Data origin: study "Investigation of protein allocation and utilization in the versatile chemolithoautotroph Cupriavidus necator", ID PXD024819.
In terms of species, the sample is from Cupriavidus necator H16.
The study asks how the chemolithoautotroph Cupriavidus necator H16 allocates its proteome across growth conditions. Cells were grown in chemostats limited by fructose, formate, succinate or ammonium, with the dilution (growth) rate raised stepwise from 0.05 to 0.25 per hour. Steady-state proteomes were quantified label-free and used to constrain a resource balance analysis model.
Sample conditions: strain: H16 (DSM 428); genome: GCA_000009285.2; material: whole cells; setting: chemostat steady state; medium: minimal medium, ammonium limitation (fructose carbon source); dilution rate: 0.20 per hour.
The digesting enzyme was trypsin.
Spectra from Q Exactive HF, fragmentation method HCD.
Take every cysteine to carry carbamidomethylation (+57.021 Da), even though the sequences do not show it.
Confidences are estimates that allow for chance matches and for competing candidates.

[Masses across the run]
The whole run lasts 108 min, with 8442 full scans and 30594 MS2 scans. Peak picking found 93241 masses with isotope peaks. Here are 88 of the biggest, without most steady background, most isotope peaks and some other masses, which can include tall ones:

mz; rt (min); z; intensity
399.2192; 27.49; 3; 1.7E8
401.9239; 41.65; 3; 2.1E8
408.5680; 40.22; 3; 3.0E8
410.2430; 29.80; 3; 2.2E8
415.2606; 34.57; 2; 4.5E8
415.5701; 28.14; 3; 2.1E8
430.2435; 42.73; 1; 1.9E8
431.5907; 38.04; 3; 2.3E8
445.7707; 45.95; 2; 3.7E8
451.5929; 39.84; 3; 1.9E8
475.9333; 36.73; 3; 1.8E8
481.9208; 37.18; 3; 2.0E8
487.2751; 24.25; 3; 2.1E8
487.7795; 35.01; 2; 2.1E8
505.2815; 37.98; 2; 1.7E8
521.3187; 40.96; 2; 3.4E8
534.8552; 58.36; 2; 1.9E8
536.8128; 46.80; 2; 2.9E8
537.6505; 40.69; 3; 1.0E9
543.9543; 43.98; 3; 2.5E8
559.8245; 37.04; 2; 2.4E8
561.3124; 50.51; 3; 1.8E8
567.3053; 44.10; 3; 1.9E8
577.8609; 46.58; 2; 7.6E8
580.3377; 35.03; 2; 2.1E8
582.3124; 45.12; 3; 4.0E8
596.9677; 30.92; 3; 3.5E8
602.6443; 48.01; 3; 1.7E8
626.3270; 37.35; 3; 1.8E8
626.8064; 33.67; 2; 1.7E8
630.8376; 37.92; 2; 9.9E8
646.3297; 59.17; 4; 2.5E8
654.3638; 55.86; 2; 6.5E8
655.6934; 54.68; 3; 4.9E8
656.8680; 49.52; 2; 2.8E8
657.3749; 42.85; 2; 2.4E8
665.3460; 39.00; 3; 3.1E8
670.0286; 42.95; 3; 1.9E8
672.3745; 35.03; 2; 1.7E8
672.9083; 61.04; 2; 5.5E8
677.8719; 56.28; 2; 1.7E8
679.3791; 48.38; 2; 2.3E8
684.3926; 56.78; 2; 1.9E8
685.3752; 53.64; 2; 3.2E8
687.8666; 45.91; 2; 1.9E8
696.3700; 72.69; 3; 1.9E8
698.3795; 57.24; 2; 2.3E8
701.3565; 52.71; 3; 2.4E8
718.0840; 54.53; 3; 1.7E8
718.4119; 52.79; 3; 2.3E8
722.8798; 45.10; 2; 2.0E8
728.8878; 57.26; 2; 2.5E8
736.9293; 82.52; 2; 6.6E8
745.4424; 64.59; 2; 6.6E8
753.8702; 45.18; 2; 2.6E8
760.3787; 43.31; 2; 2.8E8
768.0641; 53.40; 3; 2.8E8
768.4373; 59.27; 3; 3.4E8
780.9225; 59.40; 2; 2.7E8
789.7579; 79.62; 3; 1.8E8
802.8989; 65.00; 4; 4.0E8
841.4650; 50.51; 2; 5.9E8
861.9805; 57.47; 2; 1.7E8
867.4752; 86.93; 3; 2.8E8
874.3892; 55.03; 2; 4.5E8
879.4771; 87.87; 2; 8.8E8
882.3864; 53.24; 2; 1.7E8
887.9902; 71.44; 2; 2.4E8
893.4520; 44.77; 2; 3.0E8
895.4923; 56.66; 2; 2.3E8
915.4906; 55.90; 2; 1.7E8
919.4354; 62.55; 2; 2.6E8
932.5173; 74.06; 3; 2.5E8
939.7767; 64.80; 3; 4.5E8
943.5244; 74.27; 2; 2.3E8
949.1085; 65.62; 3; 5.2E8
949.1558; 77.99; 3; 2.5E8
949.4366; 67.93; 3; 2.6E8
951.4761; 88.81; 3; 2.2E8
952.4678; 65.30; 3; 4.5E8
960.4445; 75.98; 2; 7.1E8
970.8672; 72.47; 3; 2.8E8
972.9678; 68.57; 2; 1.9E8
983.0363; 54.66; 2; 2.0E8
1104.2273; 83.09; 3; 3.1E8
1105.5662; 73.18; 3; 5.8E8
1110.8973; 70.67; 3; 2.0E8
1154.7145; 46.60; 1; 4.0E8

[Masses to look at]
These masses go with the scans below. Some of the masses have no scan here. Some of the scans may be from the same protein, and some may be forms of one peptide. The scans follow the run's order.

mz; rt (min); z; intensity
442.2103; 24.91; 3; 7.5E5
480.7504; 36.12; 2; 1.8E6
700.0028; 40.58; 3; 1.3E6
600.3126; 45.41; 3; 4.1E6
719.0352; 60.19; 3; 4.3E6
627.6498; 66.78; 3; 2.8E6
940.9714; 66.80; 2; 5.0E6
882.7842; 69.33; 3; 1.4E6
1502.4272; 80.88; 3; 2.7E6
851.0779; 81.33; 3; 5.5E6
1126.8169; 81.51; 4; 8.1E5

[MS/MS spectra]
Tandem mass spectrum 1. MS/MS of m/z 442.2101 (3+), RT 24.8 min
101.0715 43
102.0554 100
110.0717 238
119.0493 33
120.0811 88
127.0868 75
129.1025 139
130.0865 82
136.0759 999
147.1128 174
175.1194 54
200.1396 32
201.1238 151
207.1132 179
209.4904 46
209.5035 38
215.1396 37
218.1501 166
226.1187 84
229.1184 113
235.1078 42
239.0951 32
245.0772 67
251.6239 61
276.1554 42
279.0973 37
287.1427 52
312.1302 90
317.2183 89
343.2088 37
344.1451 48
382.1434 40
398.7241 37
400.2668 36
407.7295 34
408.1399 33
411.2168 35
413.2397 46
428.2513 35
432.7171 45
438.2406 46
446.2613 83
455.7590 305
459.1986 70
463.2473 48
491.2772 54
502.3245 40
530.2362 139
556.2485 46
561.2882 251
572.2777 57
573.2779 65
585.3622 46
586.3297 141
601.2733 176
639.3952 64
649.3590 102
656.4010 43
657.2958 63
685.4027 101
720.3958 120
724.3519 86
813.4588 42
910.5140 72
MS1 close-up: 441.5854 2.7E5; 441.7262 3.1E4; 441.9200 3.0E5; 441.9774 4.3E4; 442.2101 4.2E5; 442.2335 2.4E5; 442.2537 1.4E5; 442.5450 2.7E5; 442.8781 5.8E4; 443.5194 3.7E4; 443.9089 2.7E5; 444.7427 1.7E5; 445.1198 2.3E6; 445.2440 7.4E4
Shortlist: {"SSHFAAYDEVAK": "high, 99%"}
Fragment annotation:
147.11  y1
218.15  y2
317.22  y3
446.26  y4
561.29  y5
724.35  y6
312.13  b3
459.20  b4
530.24  b5
601.27  b6
129.10  y1-H2O
130.09  y1-NH3
200.14  y2-H2O
201.12  y2-NH3
428.25  y4-H2O
573.28  a6
207.11  int. AY-CO
229.12  int. EV
235.11  int. AY
245.08  int. DE
279.10  int. YD
344.15  int. DEV
408.14  int. YDE
102.06  immonium E
110.07  immonium H
120.08  immonium F
136.08  immonium Y

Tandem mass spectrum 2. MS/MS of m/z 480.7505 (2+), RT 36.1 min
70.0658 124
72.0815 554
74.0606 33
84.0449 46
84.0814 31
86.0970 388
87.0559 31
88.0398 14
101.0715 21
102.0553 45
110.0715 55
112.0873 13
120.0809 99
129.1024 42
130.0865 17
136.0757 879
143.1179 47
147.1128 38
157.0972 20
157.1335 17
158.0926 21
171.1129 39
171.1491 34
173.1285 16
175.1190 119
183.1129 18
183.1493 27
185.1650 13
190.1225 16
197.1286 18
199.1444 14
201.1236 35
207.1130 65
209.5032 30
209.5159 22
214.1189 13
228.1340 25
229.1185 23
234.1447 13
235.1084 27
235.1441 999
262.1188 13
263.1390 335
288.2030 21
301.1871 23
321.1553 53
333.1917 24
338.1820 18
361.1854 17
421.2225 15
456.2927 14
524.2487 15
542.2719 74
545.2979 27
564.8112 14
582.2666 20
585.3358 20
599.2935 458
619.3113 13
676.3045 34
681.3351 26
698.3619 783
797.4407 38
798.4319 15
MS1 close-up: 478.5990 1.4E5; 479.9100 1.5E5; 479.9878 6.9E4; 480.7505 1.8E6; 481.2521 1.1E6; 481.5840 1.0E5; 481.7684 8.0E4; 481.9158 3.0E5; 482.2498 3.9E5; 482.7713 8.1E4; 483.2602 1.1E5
Shortlist: {"YVVGGFYR": "high, 99%"}
Fragment annotation:
175.12  y1
338.18  y2
542.27  y4
599.29  y5
698.36  y6
263.14  b2
158.09  y1-NH3
321.16  y2-NH3
582.27  y5-NH3
681.34  y6-NH3
235.14  a2
129.10  int. VG-CO
157.10  int. VG
171.15  int. VV-CO
199.14  int. VV
214.12  int. VGG
262.12  int. GGF
361.19  int. VGGF
72.08  immonium V
112.09  immonium R-NH3
120.08  immonium F
136.08  immonium Y

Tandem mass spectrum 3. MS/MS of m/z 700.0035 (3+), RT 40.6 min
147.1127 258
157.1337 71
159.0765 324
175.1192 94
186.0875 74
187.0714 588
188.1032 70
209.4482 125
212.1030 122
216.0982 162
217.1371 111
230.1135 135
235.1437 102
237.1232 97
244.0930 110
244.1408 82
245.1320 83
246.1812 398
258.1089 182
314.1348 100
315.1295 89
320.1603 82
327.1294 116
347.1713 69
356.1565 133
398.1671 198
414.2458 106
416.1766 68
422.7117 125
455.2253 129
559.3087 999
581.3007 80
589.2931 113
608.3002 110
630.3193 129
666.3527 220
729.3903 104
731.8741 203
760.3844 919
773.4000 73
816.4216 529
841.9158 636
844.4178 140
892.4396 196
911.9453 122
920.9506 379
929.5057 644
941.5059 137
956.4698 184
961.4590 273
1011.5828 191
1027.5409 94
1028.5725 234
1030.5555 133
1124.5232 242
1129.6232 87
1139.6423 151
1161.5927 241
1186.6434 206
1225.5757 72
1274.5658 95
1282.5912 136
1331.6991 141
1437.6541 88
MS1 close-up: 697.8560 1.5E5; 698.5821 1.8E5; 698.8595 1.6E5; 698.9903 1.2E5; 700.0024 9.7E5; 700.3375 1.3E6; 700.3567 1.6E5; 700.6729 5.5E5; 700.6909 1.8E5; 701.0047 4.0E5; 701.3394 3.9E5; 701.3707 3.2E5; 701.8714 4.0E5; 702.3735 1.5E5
Shortlist: {"ADAGTYGMGIMTVRDPSEVK": "high, 99%"}
Fragment annotation:
147.11  y1
246.18  y2
559.31  y5
929.51  y8
1030.56  y9
1161.59  y10
581.30  y10++
1331.70  y12
666.35  y12++
731.87  y13++
760.38  y14++
841.92  y15++
892.44  y16++
920.95  y17++
956.47  y18++
187.07  b2
258.11  b3
315.13  b4
416.18  b5
911.95  y17-H2O++
398.17  b5-H2O
159.08  a2
230.11  a3
217.14  int. IM-CO
244.09  int. DAG
245.13  int. IM
314.13  int. PSE

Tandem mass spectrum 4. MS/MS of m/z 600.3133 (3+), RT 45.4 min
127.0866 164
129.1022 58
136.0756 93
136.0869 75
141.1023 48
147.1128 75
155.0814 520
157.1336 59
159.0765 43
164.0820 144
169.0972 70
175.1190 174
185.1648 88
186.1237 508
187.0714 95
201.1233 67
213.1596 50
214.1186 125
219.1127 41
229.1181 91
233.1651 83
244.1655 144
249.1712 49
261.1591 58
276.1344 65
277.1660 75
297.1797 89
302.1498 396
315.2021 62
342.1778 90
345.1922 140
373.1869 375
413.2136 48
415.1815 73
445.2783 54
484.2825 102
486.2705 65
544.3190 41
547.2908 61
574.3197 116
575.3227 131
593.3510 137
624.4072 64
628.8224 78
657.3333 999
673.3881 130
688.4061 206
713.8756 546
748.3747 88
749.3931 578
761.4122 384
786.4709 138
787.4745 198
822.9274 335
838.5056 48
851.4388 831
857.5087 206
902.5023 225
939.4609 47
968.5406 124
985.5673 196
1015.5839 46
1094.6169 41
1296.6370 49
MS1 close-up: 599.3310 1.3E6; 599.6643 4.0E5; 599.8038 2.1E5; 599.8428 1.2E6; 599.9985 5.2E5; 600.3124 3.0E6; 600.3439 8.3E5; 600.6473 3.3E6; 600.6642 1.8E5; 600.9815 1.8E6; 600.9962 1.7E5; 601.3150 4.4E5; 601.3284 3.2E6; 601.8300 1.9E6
Shortlist: no confident match
Seems to contain ions of: NVQALVENLAK/2 at m/z 599.84, with y1 147.11, b2 214.12, b3 342.18, b4 413.21, y4 445.28, y5 574.32, y6 673.39, y7 786.47, y8 857.51, y9 985.57

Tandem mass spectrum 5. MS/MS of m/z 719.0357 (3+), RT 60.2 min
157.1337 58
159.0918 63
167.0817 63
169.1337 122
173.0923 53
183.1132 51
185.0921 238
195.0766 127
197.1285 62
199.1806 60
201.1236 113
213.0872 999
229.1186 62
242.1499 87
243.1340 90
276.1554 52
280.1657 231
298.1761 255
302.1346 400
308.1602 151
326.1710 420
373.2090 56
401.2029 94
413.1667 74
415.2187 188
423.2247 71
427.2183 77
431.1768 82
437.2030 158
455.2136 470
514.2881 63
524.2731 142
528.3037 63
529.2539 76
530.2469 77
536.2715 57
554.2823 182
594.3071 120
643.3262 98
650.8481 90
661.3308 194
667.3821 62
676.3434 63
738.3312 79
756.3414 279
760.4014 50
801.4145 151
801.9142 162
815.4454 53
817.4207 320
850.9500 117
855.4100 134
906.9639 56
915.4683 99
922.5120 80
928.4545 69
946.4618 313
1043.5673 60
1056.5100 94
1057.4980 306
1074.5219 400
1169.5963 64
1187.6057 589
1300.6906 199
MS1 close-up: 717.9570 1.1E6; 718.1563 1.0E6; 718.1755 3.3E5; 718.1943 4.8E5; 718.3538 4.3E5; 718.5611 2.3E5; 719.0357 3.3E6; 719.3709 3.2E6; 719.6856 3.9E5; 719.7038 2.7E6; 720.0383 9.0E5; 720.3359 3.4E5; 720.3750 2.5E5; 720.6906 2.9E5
Shortlist: {"(+26)-EGLEVSDVIIQEGVHTFEK": "fairly high, 90%"}
Fragment annotation:
276.16  y2
423.22  y3
524.27  y4
661.33  y5
760.40  y6
817.42  y7
946.46  y8
1074.52  y9
1187.61  y10
594.31  y10++
1300.69  y11
650.85  y11++
801.41  y14++
850.95  y15++
915.47  y16++
213.09  b2
326.17  b3
455.21  b4
554.28  b5
756.34  b7
855.41  b8
643.33  y5-H2O
928.45  y8-H2O
1056.51  y9-H2O
1057.50  y9-NH3
529.25  y9-NH3++
1169.60  y10-H2O
195.08  b2-H2O
308.16  b3-H2O
437.20  b4-H2O
536.27  b5-H2O
738.33  b7-H2O
185.09  a2
298.18  a3
427.22  a4
201.12  int. EV-CO
229.12  int. EV
242.15  int. IQ
243.13  int. LE
302.13  int. VSD
401.20  int. VSDV
415.22  int. SDVI
431.18  int. EVSD
801.91  y14++ iso1

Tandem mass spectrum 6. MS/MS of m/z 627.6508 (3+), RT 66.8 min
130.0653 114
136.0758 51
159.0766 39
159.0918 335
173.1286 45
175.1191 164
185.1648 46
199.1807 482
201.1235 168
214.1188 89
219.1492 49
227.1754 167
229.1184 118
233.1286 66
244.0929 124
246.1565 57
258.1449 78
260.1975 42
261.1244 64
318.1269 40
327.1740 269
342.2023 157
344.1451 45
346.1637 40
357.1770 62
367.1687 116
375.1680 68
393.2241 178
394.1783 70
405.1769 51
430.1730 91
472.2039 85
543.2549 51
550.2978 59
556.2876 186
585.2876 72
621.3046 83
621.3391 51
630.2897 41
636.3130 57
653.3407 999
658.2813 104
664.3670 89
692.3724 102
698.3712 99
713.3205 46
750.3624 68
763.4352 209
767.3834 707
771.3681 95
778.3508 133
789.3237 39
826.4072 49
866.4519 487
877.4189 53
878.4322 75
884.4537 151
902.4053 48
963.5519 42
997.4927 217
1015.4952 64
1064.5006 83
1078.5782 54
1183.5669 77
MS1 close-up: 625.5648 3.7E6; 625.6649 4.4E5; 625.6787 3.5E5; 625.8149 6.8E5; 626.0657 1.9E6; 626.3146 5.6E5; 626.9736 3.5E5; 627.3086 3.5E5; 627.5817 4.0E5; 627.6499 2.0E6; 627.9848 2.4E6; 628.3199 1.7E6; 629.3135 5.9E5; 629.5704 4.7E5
Shortlist: {"LIDIDQWMVNPYFAR": "high, 99%"}
Fragment annotation:
175.12  y1
246.16  y2
393.22  y3
556.29  y4
653.34  y5
327.17  y5++
767.38  y6
866.45  y7
997.49  y8
1183.57  y9
227.18  b2
342.20  b3
698.37  b6
884.45  b7
1015.50  b8
636.31  y5-NH3
750.36  y6-NH3
199.18  a2
201.12  int. ID-CO
214.12  int. VN
229.12  int. ID
233.13  int. PY-CO
244.09  int. DQ
261.12  int. PY
318.13  int. WM
344.15  int. DID
357.18  int. IDQ
375.17  int. NPY
430.17  int. DQW
472.20  int. DIDQ
543.25  int. IDQW
136.08  immonium Y
159.09  immonium W

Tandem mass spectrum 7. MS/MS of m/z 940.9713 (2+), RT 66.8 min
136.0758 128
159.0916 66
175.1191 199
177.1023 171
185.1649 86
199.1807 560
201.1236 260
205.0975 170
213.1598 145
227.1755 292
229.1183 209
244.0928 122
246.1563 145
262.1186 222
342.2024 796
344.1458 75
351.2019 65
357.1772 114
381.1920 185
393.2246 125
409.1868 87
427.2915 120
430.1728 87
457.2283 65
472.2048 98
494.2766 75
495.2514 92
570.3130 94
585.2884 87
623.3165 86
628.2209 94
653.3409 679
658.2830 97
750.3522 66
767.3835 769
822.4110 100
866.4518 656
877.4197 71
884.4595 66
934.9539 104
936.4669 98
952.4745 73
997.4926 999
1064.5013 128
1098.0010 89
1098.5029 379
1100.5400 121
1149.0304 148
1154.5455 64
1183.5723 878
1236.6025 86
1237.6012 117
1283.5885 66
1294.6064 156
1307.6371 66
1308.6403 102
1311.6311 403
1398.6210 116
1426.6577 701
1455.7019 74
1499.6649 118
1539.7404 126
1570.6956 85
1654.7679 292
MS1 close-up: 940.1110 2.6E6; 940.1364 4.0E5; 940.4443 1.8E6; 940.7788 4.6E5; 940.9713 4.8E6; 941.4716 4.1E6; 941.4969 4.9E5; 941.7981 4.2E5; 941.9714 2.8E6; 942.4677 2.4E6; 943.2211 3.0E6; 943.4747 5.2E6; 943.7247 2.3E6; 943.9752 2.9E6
The same neutral mass as scan 6, in a different charge state and at about the same time. The peaks in common include scan 6's y1, y2, y3, y5, y6, y7, y8 and y9.
Shortlist: {"LIDIDQWMVNPYFAR": "high, 99%"}
Fragment annotation:
175.12  y1
246.16  y2
393.22  y3
653.34  y5
767.38  y6
866.45  y7
997.49  y8
1183.57  y9
1311.63  y10
1426.66  y11
1539.74  y12
1654.77  y13
227.18  b2
342.20  b3
570.31  b5
884.46  b7
750.35  y6-NH3
1294.61  y10-NH3
1307.64  b11-H2O
1308.64  b11-NH3
199.18  a2
201.12  int. ID-CO
229.12  int. ID
244.09  int. DQ
344.15  int. DID
357.18  int. IDQ
430.17  int. DQW
457.23  int. IDID
472.20  int. DIDQ
136.08  immonium Y
159.09  immonium W

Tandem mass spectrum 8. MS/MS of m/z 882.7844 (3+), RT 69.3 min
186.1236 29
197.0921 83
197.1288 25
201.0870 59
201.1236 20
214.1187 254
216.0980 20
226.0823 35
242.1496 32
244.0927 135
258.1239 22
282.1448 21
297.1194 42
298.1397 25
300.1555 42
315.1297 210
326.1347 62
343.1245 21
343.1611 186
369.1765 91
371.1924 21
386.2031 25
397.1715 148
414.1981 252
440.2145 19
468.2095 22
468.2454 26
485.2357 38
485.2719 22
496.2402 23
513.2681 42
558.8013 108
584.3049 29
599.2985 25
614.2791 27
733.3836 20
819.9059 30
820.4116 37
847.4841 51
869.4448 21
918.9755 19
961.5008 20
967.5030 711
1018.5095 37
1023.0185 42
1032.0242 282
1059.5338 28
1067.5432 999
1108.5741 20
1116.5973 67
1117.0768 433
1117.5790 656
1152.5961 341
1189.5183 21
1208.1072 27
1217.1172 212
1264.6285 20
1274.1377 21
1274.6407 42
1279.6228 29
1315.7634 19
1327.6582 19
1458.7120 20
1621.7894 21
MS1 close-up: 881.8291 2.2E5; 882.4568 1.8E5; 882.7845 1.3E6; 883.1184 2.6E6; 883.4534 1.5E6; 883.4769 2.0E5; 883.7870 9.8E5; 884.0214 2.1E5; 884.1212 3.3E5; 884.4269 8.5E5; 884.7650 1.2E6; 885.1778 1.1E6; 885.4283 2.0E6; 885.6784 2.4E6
Shortlist: {"VNEAVAEPVVYMIDRYVVGGFYR": "high, 99%"}
Fragment annotation:
599.30  y5
1116.60  y9
558.80  y9++
819.91  y13++
869.44  y14++
918.98  y15++
967.50  y16++
1032.02  y17++
1067.54  y18++
1117.08  y19++
1152.60  y20++
1217.12  y21++
1274.14  y22++
214.12  b2
343.16  b3
414.20  b4
513.27  b5
584.30  b6
1458.71  y12-NH3
1621.79  y13-NH3
1023.02  y17-H2O++
1108.57  y19-NH3++
1208.11  y21-H2O++
197.09  b2-NH3
326.13  b3-NH3
397.17  b4-NH3
496.24  b5-NH3
186.12  a2
386.20  a4
485.27  a5
197.13  int. PV
201.09  int. EA
216.10  int. NE-CO
226.08  int. NE-H2O
242.15  int. AVA
244.09  int. NE
282.14  int. EAV-H2O
297.12  int. NEA-H2O
298.14  int. AEP
300.16  int. EAV
315.13  int. NEA
371.19  int. EAVA
820.41  y13++ iso1
1117.58  y19++ iso1
1274.64  y22++ iso1

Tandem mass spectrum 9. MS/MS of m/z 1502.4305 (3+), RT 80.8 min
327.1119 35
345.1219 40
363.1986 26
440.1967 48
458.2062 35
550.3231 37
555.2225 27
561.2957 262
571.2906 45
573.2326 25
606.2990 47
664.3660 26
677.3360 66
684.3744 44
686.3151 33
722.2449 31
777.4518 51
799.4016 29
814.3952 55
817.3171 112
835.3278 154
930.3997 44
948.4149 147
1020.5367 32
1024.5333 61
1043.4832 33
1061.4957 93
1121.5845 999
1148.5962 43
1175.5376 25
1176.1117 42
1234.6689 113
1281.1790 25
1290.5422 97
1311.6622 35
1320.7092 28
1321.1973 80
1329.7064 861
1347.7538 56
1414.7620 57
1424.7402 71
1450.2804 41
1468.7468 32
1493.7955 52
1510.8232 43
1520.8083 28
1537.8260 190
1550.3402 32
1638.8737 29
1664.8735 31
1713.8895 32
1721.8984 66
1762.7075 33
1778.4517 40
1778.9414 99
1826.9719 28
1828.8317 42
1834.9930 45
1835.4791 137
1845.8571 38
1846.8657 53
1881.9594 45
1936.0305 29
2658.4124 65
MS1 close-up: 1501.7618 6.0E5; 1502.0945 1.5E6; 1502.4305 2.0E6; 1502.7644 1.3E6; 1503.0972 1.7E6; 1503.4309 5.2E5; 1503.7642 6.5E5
Shortlist: {"DFDPCSILLNNDLSAGIPPILENINEQYLLPPLHAGWSTR selected as M+2": "high, 99%"}
Fragment annotation:
363.20  y3
606.30  y5
677.34  y6
814.40  y7
1024.53  y9
1121.58  y10
561.30  y10++
1234.67  y11
1347.75  y12
1510.82  y13
1638.87  y14
1881.96  y16
1176.11  y20++
1281.18  y22++
2658.41  y23
1329.71  y23++
1414.76  y25++
1450.28  y26++
1493.80  y27++
1550.34  y28++
1664.87  y30++
1721.90  y31++
722.24  b6
835.33  b7
948.41  b8
1061.50  b9
1175.54  b10
1845.86  b17
1320.71  y23-H2O++
1321.20  y23-NH3++
817.32  b7-H2O
930.40  b8-H2O
1043.48  b9-H2O
1828.83  b17-NH3
327.11  int. PCS-H2O
345.12  int. PCS
458.21  int. PCSI
550.32  int. PPILE
571.29  int. PCSIL
664.37  int. PPILEN
684.37  int. PCSILL
1846.87  b17 iso1

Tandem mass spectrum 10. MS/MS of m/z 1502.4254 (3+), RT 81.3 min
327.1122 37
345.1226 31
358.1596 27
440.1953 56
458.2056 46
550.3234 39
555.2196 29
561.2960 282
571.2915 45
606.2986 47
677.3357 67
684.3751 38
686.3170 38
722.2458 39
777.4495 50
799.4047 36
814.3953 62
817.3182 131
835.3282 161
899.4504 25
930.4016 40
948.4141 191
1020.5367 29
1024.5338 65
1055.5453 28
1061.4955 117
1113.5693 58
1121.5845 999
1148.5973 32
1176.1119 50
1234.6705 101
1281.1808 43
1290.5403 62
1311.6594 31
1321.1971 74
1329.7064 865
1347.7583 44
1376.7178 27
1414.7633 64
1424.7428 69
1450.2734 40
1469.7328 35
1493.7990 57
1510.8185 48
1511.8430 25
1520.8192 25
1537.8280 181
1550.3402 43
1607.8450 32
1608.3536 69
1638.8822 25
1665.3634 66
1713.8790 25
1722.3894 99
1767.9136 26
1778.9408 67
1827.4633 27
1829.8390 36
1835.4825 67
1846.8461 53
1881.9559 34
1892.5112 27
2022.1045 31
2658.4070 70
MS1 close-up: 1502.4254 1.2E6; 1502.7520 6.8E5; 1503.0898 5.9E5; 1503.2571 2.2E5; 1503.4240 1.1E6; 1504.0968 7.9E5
Shortlist: {"DFDPCSILLNN(deam)DLSAGIPPILENINEQYLLPPLHAGWSTR selected as M+1": "fairly high, 85%", "DFDPCSILLN(deam)NDLSAGIPPILENINEQYLLPPLHAGWSTR selected as M+1": "very low, 5%"}
Fragment annotation for the first candidate:
606.30  y5
677.34  y6
814.40  y7
1024.53  y9
1121.58  y10
561.30  y10++
1234.67  y11
1347.76  y12
1510.82  y13
1638.88  y14
1767.91  y15
1881.96  y16
1176.11  y20++
1281.18  y22++
2658.41  y23
1329.71  y23++
1414.76  y25++
1450.27  y26++
1493.80  y27++
1550.34  y28++
1607.85  y29++
1665.36  y30++
1722.39  y31++
1778.94  y32++
1835.48  y33++
722.25  b6
835.33  b7
948.41  b8
1061.50  b9
1846.85  b17
1321.20  y23-NH3++
1713.88  y31-NH3++
817.32  b7-H2O
930.40  b8-H2O
1829.84  b17-NH3
327.11  int. PCS-H2O
345.12  int. PCS
458.21  int. PCSI
550.32  int. PPILE
571.29  int. PCSIL
684.38  int. PCSILL
1608.35  y29++ iso1

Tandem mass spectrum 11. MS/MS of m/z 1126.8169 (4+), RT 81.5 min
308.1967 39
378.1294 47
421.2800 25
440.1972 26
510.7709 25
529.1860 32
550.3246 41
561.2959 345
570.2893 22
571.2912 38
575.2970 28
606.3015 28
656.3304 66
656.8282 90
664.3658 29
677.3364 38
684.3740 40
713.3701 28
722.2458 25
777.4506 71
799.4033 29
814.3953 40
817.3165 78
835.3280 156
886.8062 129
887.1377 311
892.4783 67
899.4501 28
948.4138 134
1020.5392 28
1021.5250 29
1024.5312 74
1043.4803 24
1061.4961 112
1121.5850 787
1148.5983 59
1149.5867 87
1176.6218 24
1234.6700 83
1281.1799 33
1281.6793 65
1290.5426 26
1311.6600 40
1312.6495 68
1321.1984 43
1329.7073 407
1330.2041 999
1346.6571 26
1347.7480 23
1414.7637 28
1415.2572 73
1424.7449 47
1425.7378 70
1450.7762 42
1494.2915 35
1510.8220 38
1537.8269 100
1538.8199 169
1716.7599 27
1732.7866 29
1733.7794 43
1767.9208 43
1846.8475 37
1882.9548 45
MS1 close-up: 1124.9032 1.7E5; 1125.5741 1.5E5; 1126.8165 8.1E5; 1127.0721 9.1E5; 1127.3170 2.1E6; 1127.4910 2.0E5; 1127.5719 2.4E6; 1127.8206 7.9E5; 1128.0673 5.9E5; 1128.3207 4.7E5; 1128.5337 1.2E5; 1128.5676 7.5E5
Shortlist: {"DFDPCSILLNNDLSAGIPPILENIN(deam)EQYLLPPLHAGWSTR": "fairly high, 85%", "DFDPCSILLNNDLSAGIPPILEN(deam)INEQYLLPPLHAGWSTR": "very low, 10%"}
Fragment annotation for the first candidate:
606.30  y5
677.34  y6
814.40  y7
1024.53  y9
1121.59  y10
561.30  y10++
1234.67  y11
1347.75  y12
1510.82  y13
1767.92  y15
1882.95  y16
1281.68  y22++
1330.20  y23++
887.14  y23+++
1415.26  y25++
1450.78  y26++
1494.29  y27++
1148.60  y31+++
378.13  b3
722.25  b6
835.33  b7
948.41  b8
1061.50  b9
1732.79  b16
1321.20  y23-H2O++
817.32  b7-H2O
1043.48  b9-H2O
308.20  int. IPP
421.28  int. IPPI
550.32  int. PPILE
571.29  int. PCSIL
664.37  int. PPILEN
684.37  int. PCSILL
1733.78  b16 iso1

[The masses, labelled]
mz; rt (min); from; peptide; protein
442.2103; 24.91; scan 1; SSHFAAYDEVAK; gshA
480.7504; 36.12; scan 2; YVVGGFYR; gshA
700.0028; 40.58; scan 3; ADAGTYGMGIMTVRDPSEVK; gshA
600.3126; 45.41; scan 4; not assigned; -
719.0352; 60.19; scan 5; (+26)-EGLEVSDVIIQEGVHTFEK; gshA
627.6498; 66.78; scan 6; LIDIDQWMVNPYFAR; gshA
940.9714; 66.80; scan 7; LIDIDQWMVNPYFAR; gshA
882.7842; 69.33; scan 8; VNEAVAEPVVYMIDRYVVGGFYR; gshA
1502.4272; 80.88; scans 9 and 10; DFDPCSILLNNDLSAGIPPILENINEQYLLPPLHAGWSTR selected as M+2; gshA
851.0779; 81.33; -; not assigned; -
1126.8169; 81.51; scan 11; DFDPCSILLNNDLSAGIPPILENIN(deam)EQYLLPPLHAGWSTR (site uncertain); gshA

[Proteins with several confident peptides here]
- Scans 1, 2, 3, 5, 6, 7, 8, 9, 10 and 11: 7 peptides of Gamma-glutamate-cysteine ligase (gshA, Q0KEU8). These scans cover residues 169-208, 211-222, 227-241, 286-305 and 320-361 of its 431 residues.